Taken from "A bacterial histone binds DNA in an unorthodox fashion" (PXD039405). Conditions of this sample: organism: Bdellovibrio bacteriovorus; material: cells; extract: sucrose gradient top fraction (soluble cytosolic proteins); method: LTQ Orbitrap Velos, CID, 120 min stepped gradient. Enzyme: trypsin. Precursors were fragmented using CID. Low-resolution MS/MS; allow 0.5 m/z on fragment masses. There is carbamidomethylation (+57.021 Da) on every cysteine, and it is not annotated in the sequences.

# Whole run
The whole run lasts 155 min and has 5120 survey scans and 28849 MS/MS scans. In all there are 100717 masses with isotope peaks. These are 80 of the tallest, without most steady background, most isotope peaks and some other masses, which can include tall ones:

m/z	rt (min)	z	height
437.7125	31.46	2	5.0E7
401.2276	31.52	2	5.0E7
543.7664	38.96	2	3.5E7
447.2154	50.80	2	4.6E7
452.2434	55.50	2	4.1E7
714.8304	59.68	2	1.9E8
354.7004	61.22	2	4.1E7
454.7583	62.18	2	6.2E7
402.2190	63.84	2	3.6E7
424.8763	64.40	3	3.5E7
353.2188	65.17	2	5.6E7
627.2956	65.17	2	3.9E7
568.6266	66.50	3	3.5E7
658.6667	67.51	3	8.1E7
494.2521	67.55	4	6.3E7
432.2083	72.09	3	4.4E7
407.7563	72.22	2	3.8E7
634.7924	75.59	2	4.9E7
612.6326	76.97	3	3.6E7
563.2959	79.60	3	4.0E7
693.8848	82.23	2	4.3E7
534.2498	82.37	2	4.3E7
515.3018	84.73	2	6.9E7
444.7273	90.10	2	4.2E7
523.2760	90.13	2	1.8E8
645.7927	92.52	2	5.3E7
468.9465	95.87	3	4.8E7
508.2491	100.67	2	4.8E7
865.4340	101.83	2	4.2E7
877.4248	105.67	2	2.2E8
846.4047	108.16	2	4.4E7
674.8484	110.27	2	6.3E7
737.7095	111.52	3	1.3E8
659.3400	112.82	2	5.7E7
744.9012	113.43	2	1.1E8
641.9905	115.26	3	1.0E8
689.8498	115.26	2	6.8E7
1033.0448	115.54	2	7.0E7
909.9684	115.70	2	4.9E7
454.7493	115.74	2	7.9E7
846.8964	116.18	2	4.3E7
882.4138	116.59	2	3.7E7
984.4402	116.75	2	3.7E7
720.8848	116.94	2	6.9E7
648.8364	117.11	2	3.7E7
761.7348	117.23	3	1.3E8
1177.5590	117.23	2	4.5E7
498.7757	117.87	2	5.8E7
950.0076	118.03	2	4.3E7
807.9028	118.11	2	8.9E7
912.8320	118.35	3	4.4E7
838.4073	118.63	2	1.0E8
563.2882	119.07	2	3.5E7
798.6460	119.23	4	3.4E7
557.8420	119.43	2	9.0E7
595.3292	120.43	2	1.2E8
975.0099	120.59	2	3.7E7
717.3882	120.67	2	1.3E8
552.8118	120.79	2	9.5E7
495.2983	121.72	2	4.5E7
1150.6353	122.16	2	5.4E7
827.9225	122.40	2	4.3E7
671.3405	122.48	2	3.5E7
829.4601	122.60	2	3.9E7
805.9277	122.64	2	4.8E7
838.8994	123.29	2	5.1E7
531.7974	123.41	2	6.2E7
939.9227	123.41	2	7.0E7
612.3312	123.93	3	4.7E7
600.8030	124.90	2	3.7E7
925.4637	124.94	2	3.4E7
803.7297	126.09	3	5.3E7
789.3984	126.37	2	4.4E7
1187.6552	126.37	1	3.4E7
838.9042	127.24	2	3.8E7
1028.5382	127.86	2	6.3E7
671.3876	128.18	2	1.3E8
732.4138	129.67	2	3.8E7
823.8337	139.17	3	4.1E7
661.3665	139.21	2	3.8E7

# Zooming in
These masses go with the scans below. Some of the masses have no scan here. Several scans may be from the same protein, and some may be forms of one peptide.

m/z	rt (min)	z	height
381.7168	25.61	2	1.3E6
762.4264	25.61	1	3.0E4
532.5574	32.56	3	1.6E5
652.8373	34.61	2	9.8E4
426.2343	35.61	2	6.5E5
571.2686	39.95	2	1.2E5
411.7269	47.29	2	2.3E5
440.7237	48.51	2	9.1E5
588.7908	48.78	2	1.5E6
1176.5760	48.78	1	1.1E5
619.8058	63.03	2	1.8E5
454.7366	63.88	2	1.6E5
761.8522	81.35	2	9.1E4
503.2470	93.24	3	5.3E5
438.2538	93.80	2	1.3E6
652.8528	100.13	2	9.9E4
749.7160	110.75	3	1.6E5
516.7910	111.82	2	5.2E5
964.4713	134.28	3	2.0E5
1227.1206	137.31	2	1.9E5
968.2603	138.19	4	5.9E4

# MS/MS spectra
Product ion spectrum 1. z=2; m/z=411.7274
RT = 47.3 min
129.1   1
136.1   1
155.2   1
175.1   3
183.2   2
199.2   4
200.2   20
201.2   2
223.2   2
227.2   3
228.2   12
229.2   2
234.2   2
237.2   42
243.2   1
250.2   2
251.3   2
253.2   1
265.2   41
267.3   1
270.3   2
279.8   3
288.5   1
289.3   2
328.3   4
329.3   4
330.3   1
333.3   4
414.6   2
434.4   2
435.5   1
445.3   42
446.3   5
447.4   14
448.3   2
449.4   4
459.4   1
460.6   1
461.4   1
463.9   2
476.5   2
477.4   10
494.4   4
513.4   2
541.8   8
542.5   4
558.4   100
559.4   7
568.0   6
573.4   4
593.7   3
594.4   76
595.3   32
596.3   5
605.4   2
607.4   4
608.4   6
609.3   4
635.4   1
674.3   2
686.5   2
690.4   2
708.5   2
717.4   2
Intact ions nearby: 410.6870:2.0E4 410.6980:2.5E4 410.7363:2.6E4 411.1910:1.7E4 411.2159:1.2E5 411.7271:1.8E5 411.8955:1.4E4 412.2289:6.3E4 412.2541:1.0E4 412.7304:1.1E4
Likeliest peptide: TYLVGNR - very likely, 90%
Source protein: Gst protein (gst, Q6MHF5)
Identified fragments: 175.1 (y1), 237.2 (a2), 265.2 (b2), 279.8 (y5^2+), 328.3 (y3-H2O), 445.3 (y4), 446.3 (y4 iso1), 449.4 (a4), 477.4 (b4), 558.4 (y5), 559.4 (y5 iso1)

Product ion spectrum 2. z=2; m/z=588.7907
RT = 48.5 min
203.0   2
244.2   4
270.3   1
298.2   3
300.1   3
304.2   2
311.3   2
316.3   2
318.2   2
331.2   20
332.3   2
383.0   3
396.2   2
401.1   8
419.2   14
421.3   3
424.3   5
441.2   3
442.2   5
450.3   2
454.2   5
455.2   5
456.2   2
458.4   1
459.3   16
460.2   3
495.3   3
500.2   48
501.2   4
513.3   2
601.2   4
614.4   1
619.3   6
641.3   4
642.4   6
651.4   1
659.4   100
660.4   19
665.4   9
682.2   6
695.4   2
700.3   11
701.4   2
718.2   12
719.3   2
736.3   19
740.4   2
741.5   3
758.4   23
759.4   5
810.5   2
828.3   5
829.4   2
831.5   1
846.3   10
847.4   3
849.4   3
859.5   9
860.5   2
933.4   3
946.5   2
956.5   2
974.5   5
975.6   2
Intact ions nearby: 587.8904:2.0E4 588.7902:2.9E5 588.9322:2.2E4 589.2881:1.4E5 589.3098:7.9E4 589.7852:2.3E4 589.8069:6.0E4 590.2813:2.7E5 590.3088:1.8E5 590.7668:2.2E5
Likeliest peptide: DSDTVTVQSPK - near certain, 99%
Source protein: Transcription elongation factor GreA (greA, Q6ML22)
Identified fragments: 244.2 (y2), 300.1 (b3-H2O), 318.2 (b3), 331.2 (y3), 401.1 (b4-H2O), 419.2 (b4), 441.2 (y4-H2O), 442.2 (y4-NH3), 459.3 (y4), 460.2 (y4 iso1), 500.2 (b5-H2O), 501.2 (b5-H2O iso1), 601.2 (b6-H2O), 619.3 (b6), 641.3 (y6-H2O), 642.4 (y6-NH3), 659.4 (y6), 660.4 (y6 iso1), 700.3 (b7-H2O), 701.4 (b7-H2O iso1), 718.2 (b7), 719.3 (b7 iso1), 741.5 (y7-NH3), 758.4 (y7), 759.4 (y7 iso1), 828.3 (b8-H2O), 846.3 (b8), 847.4 (b8 iso1), 859.5 (y8), 860.5 (y8 iso1), 933.4 (b9), 974.5 (y9), 975.6 (y9 iso1)

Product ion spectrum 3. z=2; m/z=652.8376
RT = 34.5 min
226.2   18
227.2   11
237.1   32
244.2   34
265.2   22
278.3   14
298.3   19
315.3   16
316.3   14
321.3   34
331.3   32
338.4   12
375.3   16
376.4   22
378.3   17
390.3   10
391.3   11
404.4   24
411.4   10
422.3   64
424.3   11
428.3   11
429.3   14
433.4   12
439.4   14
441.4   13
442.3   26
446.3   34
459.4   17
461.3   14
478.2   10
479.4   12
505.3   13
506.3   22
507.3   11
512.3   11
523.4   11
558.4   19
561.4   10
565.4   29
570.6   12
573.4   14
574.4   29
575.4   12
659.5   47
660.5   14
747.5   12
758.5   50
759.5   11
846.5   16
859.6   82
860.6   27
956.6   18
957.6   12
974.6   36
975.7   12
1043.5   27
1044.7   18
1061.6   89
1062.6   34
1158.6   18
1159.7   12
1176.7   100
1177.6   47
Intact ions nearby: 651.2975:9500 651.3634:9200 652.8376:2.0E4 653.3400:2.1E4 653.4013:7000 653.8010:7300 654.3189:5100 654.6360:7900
Against scan 2, the neutral mass is about 128.09 Da heavier. The peaks in common include scan 2's y4, y6, y7, y8 and y9. Shifted by that mass: that scan's b3 to 446.3 (b4 here), b6 to 747.5 (b7 here), b7 to 846.5 (b8 here).
Likeliest peptide: KDSDTVTVQSPK - near certain, 99%
Source protein: Transcription elongation factor GreA (greA, Q6ML22)
Identified fragments: 226.2 (b2-H2O or y2-H2O), 244.2 (y2 or b2), 331.3 (y3 or b3), 428.3 (b4-H2O), 429.3 (b4-NH3), 442.3 (y4-NH3), 446.3 (b4), 459.4 (y4), 558.4 (y5), 659.5 (y6), 660.5 (y6 iso1), 747.5 (b7), 758.5 (y7), 759.5 (y7 iso1), 846.5 (b8), 859.6 (y8), 860.6 (y8 iso1), 956.6 (b9-H2O or y9-H2O), 974.6 (y9), 975.7 (y9 iso1), 1061.6 (y10), 1062.6 (y10 iso1), 1158.6 (b11), 1159.7 (b11 iso1), 1176.7 (y11), 1177.6 (y11 iso1)

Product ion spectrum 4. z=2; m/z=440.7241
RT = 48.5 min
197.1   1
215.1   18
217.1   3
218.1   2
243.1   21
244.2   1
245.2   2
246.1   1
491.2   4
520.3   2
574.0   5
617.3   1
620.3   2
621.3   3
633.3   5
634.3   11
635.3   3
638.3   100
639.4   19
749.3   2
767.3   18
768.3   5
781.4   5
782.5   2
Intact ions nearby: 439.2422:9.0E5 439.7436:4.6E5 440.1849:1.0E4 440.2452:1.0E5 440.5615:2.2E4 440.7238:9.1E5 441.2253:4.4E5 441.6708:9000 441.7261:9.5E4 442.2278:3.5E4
Likeliest peptide: IEFNTEK - likely, 75%
Identified fragments: 215.1 (a2), 243.1 (b2), 491.2 (y4), 620.3 (y5-H2O), 621.3 (y5-NH3), 638.3 (y5), 639.4 (y5 iso1), 749.3 (y6-H2O), 767.3 (y6), 768.3 (y6 iso1)

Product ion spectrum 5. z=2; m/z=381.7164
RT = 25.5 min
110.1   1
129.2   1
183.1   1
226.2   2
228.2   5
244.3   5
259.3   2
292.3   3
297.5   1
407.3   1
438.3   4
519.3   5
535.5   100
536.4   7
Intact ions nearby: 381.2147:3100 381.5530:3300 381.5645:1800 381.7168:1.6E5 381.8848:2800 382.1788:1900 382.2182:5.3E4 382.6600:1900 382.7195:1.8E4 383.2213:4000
Likeliest peptide: GGLPGHPK - very likely, 90%
Source protein: Putative K(+)-stimulated pyrophosphate-energized sodium pump (ppa, Q6MMC1)
Identified fragments: 110.1 (immonium H), 129.2 (y1-H2O), 226.2 (y2-H2O), 228.2 (b3), 244.3 (y2), 438.3 (y4), 519.3 (b6), 535.5 (y5), 536.4 (y5 iso1)

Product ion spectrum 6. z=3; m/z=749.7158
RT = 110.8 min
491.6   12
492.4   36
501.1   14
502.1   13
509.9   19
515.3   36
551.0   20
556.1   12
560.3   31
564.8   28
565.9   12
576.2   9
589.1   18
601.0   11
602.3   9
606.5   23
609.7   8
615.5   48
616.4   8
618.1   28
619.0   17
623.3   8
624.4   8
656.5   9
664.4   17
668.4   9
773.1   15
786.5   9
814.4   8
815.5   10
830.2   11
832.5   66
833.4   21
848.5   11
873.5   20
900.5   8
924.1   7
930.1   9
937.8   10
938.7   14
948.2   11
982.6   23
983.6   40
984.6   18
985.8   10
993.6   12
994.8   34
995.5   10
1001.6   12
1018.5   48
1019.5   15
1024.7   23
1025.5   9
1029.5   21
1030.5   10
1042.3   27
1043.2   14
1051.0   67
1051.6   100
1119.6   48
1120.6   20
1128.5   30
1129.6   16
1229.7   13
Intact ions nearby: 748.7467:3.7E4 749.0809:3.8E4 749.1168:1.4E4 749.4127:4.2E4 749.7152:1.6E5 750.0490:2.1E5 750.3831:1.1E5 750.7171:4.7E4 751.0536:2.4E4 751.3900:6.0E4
Likeliest peptide: YVVSHSLNEVTWENSELIK - near certain, 99%
Source protein: Putative secreted protein (Bd0323, Q6MQX9)
Identified fragments: 509.9 (y8^2+), 515.3 (b9^2+), 560.3 (y9^2+), 564.8 (b10^2+), 615.5 (b11^2+), 773.1 (b13^2+), 786.5 (b7), 814.4 (y7-H2O), 830.2 (b14^2+), 832.5 (y7), 833.4 (y7 iso1), 873.5 (b15^2+), 900.5 (b8), 994.8 (b17^2+), 1018.5 (y8), 1019.5 (y8 iso1), 1029.5 (b9), 1030.5 (b9 iso1), 1051.0 (b18^2+), 1119.6 (y9), 1120.6 (y9 iso1), 1128.5 (b10), 1129.6 (b10 iso1), 1229.7 (b11)

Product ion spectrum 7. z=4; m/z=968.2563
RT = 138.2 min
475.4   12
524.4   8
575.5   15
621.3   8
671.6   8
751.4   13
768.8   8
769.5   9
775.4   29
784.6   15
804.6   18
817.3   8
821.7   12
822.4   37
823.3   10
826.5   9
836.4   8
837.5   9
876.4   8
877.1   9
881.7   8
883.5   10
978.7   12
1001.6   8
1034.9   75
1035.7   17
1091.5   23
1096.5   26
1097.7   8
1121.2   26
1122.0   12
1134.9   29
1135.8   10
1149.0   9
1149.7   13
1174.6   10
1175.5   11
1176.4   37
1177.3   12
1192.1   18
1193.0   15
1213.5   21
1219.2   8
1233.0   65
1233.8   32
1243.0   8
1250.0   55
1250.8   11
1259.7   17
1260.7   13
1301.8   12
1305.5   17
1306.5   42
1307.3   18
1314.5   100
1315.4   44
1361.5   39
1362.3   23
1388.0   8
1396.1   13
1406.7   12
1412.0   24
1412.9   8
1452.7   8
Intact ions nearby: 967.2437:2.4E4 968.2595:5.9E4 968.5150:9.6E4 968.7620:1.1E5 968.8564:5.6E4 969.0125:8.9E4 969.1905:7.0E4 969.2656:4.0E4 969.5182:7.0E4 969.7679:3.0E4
Likeliest peptide: NHSLDLGIVVTPIDDLNIANHVLFYEPFNVYLSK - very likely, 90%
Source protein: Transcriptional regulator, LysR family (oxyR, Q6MJZ8)
Identified fragments: 475.4 (b9^2+), 575.5 (b11^2+), 784.6 (b22^3+), 822.4 (b23^3+ or a8), 1096.5 (y9), 1097.7 (y9 iso1), 1121.2 (b30^3+), 1149.7 (b11), 1176.4 (b22^2+), 1233.0 (b23^2+), 1259.7 (y10), 1260.7 (y10 iso1), 1306.5 (b24^2+), 1361.5 (y23^2+), 1388.0 (b25^2+), 1406.7 (y11), 1412.0 (y24^2+)

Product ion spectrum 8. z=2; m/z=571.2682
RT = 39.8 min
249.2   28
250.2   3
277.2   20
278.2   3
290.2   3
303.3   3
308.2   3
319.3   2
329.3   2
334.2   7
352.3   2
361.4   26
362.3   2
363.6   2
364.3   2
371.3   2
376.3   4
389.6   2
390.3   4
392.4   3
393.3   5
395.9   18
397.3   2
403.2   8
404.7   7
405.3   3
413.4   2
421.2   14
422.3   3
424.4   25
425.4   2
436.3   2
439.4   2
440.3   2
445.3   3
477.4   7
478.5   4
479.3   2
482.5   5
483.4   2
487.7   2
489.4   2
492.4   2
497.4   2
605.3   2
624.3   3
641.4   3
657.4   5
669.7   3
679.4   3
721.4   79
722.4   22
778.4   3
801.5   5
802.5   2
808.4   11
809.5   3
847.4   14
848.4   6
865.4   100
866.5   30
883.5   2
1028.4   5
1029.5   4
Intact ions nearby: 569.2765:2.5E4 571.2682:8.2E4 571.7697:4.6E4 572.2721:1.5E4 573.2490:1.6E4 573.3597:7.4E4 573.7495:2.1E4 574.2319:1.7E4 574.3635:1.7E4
Likeliest peptide: IYGSPM(ox)SSAGR - near certain, 99%
Source protein: Gst protein (gst, Q6MHF5)
Identified fragments: 249.2 (a2), 277.2 (b2), 303.3 (y3), 334.2 (b3), 361.4 (y7^2+), 390.3 (y4), 393.3 (a4), 395.9 (y8-H2O^2+), 403.2 (b4-H2O), 421.2 (b4), 422.3 (b4 iso1), 424.4 (y9-H2O^2+), 477.4 (y5), 624.3 (y6), 721.4 (y7), 722.4 (y7 iso1), 808.4 (y8), 809.5 (y8 iso1), 847.4 (y9-H2O), 865.4 (y9), 866.5 (y9 iso1), 1028.4 (y10), 1029.5 (y10 iso1)

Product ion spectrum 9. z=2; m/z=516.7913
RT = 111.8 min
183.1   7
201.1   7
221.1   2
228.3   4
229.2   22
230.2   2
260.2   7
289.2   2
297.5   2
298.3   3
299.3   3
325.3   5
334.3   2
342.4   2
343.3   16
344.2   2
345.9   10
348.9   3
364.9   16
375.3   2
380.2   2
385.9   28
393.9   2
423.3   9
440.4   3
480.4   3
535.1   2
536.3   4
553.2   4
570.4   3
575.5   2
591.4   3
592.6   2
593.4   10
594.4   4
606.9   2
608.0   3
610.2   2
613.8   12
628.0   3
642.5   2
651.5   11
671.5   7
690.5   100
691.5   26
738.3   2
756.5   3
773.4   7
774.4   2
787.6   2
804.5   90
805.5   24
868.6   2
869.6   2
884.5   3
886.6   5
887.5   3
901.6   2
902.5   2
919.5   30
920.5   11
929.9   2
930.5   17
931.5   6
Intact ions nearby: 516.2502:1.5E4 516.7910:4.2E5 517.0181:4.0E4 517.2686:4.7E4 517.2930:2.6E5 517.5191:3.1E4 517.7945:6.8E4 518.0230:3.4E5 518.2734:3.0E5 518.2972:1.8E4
Likeliest peptide: IDNPLGYLK - near certain, 99%
Source protein: Transcriptional regulator, LysR family (oxyR, Q6MJZ8)
Identified fragments: 201.1 (a2), 229.2 (b2), 260.2 (y2), 325.3 (b3-H2O), 343.3 (b3), 345.9 (y6^2+), 423.3 (y3), 440.4 (b4), 480.4 (y4), 536.3 (b5-NH3), 553.2 (b5), 593.4 (y5), 594.4 (y5 iso1), 690.5 (y6), 691.5 (y6 iso1), 756.5 (b7-NH3), 773.4 (b7), 774.4 (b7 iso1), 804.5 (y7), 805.5 (y7 iso1), 869.6 (b8-NH3), 886.6 (b8), 887.5 (b8 iso1), 919.5 (y8), 920.5 (y8 iso1)

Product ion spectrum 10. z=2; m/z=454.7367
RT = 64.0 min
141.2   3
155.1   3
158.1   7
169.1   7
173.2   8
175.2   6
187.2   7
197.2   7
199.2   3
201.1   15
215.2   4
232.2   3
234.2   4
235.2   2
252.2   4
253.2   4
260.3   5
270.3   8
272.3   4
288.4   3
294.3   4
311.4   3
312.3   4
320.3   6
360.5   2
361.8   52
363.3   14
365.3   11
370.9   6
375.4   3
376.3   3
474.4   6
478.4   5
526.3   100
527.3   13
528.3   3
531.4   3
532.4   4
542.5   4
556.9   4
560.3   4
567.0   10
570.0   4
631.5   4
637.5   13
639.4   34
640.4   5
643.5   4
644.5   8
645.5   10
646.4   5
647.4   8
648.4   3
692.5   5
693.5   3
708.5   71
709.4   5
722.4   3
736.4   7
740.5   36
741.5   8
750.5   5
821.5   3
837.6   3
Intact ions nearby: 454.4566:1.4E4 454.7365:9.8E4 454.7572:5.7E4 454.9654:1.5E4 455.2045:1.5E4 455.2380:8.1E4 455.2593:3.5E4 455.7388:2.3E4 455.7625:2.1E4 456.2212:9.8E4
Likeliest peptide: APTIYMGR - near certain, 99%
Source protein: Uncharacterized protein (Bd2778, Q6MJJ9)
Identified fragments: 141.2 (a2), 158.1 (y1-NH3), 169.1 (b2), 175.2 (y1), 215.2 (y2-NH3), 232.2 (y2), 252.2 (b3-H2O), 270.3 (b3), 361.8 (y6-H2O^2+), 363.3 (y3), 365.3 (b4-H2O), 526.3 (y4), 527.3 (y4 iso1), 639.4 (y5), 640.4 (y5 iso1), 722.4 (y6-H2O), 740.5 (y6), 741.5 (y6 iso1), 837.6 (y7)

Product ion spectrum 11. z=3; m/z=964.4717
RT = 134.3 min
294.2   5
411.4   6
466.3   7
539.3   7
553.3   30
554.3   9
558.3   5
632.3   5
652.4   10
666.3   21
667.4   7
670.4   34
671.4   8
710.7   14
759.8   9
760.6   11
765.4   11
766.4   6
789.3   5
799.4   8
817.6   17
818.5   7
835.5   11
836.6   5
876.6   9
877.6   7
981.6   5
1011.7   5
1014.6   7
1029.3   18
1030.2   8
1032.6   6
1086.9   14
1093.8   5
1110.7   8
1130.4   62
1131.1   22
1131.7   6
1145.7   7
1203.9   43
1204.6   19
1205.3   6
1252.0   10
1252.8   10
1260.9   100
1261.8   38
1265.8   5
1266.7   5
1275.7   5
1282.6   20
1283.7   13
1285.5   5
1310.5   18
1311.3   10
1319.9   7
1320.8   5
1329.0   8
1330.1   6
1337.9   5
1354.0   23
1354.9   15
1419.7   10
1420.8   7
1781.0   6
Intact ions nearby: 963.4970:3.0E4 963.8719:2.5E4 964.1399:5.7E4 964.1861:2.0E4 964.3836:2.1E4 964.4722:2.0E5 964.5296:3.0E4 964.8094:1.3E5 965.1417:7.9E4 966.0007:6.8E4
Likeliest peptide: SPSVNFSDYLFDVHGDEIYFGLGAIK via the M+1 peak - very likely, 95%
Source protein: DNA polymerase III subunit alpha (dnaE, Q6MLD4)
Identified fragments: 558.3 (y6), 632.3 (b6), 710.7 (y13^2+), 759.8 (y14^2+), 817.6 (y15^2+), 981.6 (y9), 1029.3 (y18^2+), 1086.9 (y19^2+), 1110.7 (y10), 1130.4 (y20^2+), 1203.9 (y21^2+), 1260.9 (y22^2+), 1282.6 (y12), 1283.7 (y12 iso1), 1310.5 (y23^2+), 1354.0 (y24^2+), 1419.7 (y13), 1420.8 (y13 iso1)

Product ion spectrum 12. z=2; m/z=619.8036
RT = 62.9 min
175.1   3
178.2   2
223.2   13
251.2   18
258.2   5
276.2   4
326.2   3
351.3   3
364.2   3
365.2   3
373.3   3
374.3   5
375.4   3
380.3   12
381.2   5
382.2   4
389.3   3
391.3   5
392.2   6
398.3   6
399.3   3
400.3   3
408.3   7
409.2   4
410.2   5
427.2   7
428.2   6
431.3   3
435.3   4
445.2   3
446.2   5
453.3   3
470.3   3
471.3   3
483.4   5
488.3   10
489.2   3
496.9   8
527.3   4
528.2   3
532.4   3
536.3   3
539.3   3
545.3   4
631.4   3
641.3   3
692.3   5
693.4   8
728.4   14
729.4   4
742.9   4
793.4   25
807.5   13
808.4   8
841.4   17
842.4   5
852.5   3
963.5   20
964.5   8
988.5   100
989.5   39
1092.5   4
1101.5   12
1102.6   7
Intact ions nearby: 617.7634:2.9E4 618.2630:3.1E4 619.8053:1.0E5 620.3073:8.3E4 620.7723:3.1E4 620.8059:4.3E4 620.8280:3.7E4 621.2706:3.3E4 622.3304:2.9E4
Likeliest peptide: HIFISSYDEK - near certain, 99%
Source protein: ABC transporter ATP-binding protein (Bd1769, Q6MM73)
Identified fragments: 223.2 (a2), 251.2 (b2), 258.2 (y2-H2O), 276.2 (y2), 373.3 (y3-H2O), 374.3 (y3-NH3), 380.3 (b3-H2O), 391.3 (y3), 398.3 (b3), 483.4 (a4), 536.3 (y4-H2O), 641.3 (y5), 728.4 (y6), 729.4 (y6 iso1), 841.4 (y7), 842.4 (y7 iso1), 963.5 (b8), 964.5 (b8 iso1), 988.5 (y8), 989.5 (y8 iso1), 1092.5 (b9), 1101.5 (y9), 1102.6 (y9 iso1)

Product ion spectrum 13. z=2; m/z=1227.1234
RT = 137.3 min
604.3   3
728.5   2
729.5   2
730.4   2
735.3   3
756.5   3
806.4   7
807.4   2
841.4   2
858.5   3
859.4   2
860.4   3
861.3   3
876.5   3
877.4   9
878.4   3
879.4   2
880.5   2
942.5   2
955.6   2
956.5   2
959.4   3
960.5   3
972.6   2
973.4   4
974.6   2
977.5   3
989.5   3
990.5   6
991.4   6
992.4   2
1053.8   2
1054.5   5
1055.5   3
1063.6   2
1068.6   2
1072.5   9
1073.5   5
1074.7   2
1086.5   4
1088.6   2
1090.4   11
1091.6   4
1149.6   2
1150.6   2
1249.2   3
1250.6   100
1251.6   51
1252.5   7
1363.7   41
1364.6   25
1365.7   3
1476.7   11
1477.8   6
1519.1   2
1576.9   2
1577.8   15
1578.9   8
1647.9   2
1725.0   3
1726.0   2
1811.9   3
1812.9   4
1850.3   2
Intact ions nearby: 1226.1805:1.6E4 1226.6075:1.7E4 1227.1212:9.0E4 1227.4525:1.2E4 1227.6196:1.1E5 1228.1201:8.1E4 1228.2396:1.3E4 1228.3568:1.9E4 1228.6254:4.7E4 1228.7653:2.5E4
Likeliest peptide: LVDQGESFTLLPYLAAMDVQDK - near certain, 99%
Source protein: Transcriptional regulator, LysR family (oxyR, Q6MJZ8)
Identified fragments: 604.3 (y5), 735.3 (y6), 806.4 (y7), 807.4 (y7 iso1), 858.5 (b8-H2O), 860.4 (y8-NH3), 876.5 (b8), 877.4 (y8), 878.4 (y8 iso1), 959.4 (b9-H2O), 973.4 (y9-NH3), 974.6 (y9-NH3 iso1), 977.5 (b9), 990.5 (y9), 1054.5 (y19-H2O^2+), 1072.5 (b10-H2O), 1090.4 (b10), 1091.6 (b10 iso1), 1250.6 (y11), 1251.6 (y11 iso1), 1363.7 (y12), 1364.6 (y12 iso1), 1476.7 (y13), 1477.8 (y13 iso1), 1576.9 (b14), 1577.8 (y14), 1578.9 (y14 iso1), 1647.9 (b15), 1725.0 (y15), 1726.0 (y15 iso1), 1811.9 (y16), 1812.9 (y16 iso1)

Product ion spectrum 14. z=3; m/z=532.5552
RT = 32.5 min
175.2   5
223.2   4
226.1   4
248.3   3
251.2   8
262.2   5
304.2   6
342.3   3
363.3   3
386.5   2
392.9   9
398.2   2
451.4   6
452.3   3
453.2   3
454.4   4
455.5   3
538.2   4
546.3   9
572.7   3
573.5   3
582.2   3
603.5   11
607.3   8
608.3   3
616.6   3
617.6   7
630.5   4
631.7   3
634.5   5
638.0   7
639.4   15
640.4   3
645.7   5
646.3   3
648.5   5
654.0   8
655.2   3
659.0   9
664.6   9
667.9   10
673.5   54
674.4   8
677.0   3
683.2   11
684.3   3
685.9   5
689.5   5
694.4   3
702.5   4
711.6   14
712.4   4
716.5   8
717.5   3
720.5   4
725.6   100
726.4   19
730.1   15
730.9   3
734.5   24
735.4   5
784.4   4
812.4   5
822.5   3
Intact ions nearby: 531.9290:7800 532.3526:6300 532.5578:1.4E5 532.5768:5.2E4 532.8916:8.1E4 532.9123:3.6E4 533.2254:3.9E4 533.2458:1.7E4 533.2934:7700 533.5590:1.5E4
Likeliest peptide: no peptide assigned

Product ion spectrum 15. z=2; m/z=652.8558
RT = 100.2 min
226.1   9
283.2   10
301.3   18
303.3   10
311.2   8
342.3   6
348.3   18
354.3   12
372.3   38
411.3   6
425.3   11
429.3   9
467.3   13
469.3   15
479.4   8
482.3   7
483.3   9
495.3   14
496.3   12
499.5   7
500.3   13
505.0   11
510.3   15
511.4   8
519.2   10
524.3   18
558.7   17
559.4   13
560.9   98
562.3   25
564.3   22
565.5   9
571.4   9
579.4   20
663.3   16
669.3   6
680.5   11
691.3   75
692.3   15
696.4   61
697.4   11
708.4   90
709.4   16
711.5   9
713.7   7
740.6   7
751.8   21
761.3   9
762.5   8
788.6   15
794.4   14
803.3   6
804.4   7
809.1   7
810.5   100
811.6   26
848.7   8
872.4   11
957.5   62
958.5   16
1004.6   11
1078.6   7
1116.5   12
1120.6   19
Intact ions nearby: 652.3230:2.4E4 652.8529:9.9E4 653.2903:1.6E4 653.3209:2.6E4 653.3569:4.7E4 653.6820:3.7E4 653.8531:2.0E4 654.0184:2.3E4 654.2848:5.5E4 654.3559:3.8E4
Likeliest peptide: ALYFNVPQAGPK - near certain, 99%
Source protein: Uncharacterized protein (Bd1089, Q6MNY5)
Identified fragments: 226.1 (y2-H2O), 283.2 (y3-H2O), 301.3 (y3), 348.3 (b3), 354.3 (y4-H2O), 372.3 (y4), 467.3 (a4), 479.4 (y9^2+), 482.3 (y5-H2O), 495.3 (b4), 500.3 (y5), 560.9 (y10^2+), 579.4 (y6-H2O), 680.5 (a6), 696.4 (y7), 697.4 (y7 iso1), 708.4 (b6), 709.4 (b6 iso1), 810.5 (y8), 811.6 (y8 iso1), 957.5 (y9), 958.5 (y9 iso1), 1004.6 (b9), 1120.6 (y10)

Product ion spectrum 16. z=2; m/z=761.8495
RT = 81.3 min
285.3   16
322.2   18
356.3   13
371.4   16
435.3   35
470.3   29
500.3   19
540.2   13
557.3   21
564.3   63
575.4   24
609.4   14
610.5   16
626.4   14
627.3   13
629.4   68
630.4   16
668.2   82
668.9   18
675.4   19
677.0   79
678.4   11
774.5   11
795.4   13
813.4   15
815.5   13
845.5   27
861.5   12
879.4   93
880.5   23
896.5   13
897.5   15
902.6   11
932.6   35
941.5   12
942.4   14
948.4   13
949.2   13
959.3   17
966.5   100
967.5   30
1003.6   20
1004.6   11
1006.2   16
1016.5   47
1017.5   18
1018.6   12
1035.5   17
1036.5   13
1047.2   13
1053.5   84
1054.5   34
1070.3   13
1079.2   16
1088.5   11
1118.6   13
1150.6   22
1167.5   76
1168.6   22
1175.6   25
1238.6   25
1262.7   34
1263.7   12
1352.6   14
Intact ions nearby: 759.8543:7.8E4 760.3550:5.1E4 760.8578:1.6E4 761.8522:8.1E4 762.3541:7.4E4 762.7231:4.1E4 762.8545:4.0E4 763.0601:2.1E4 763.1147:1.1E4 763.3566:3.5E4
Likeliest peptide: AVNANSSWEEIM(ox)R - near certain, 99%
Source protein: Uncharacterized protein (Bd2778, Q6MJJ9)
Identified fragments: 285.3 (b3), 322.2 (y2), 356.3 (b4), 435.3 (y3), 470.3 (b5), 540.2 (b6-NH3), 557.3 (b6), 564.3 (y4), 677.0 (y11^2+), 813.4 (b8-NH3), 861.5 (y6-H2O), 879.4 (y6), 880.5 (y6 iso1), 941.5 (b9-H2O), 942.4 (b9-NH3), 959.3 (b9), 966.5 (y7), 967.5 (y7 iso1), 1035.5 (y8-H2O), 1036.5 (y8-H2O iso1), 1053.5 (y8), 1054.5 (y8 iso1), 1088.5 (b10), 1167.5 (y9), 1168.6 (y9 iso1), 1238.6 (y10), 1352.6 (y11)

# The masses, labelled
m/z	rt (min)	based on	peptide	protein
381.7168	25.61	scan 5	GGLPGHPK	ppa
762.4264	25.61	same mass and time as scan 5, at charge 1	GGLPGHPK	ppa
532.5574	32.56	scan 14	unlabelled	-
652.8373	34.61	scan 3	KDSDTVTVQSPK	greA
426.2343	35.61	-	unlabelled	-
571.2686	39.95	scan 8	IYGSPM(ox)SSAGR	gst
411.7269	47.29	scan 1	TYLVGNR	gst
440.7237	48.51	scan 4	IEFNTEK (uncertain)	-
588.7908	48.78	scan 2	DSDTVTVQSPK	greA
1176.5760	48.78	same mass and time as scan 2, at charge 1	DSDTVTVQSPK	greA
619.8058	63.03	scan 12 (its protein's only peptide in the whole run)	HIFISSYDEK	ABC transporter ATP-binding protein (Q6MM73) (rests on one peptide)
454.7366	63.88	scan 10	APTIYMGR	Uncharacterized protein (Q6MJJ9)
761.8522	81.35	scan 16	AVNANSSWEEIM(ox)R	Uncharacterized protein (Q6MJJ9)
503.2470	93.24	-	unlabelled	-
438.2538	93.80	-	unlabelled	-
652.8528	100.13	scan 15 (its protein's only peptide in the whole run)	ALYFNVPQAGPK	Uncharacterized protein (Q6MNY5) (rests on one peptide)
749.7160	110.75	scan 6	YVVSHSLNEVTWENSELIK	Putative secreted protein (Q6MQX9)
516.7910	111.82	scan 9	IDNPLGYLK	oxyR
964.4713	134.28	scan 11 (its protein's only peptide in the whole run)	SPSVNFSDYLFDVHGDEIYFGLGAIK via the M+1 peak	dnaE (rests on one peptide)
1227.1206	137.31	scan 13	LVDQGESFTLLPYLAAMDVQDK	oxyR
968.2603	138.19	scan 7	NHSLDLGIVVTPIDDLNIANHVLFYEPFNVYLSK	oxyR

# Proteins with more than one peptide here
- Scans 1 and 8: 2 peptides of Gst protein (gst, Q6MHF5). These scans cover residues 4-14 and 148-154 of its 208 residues.
- Scans 2 and 3: 2 peptides of Transcription elongation factor GreA (greA, Q6ML22). These scans cover residues 138-149 of its 162 residues.
- Scans 7, 9 and 13: 3 peptides of Transcriptional regulator, LysR family (oxyR, Q6MJZ8). These scans cover residues 138-171, 234-255 and 310-318 of its 318 residues.
- Scans 10 and 16: 2 peptides of Uncharacterized protein (Bd2778, Q6MJJ9). These scans cover residues 47-59 and 67-74 of its 186 residues.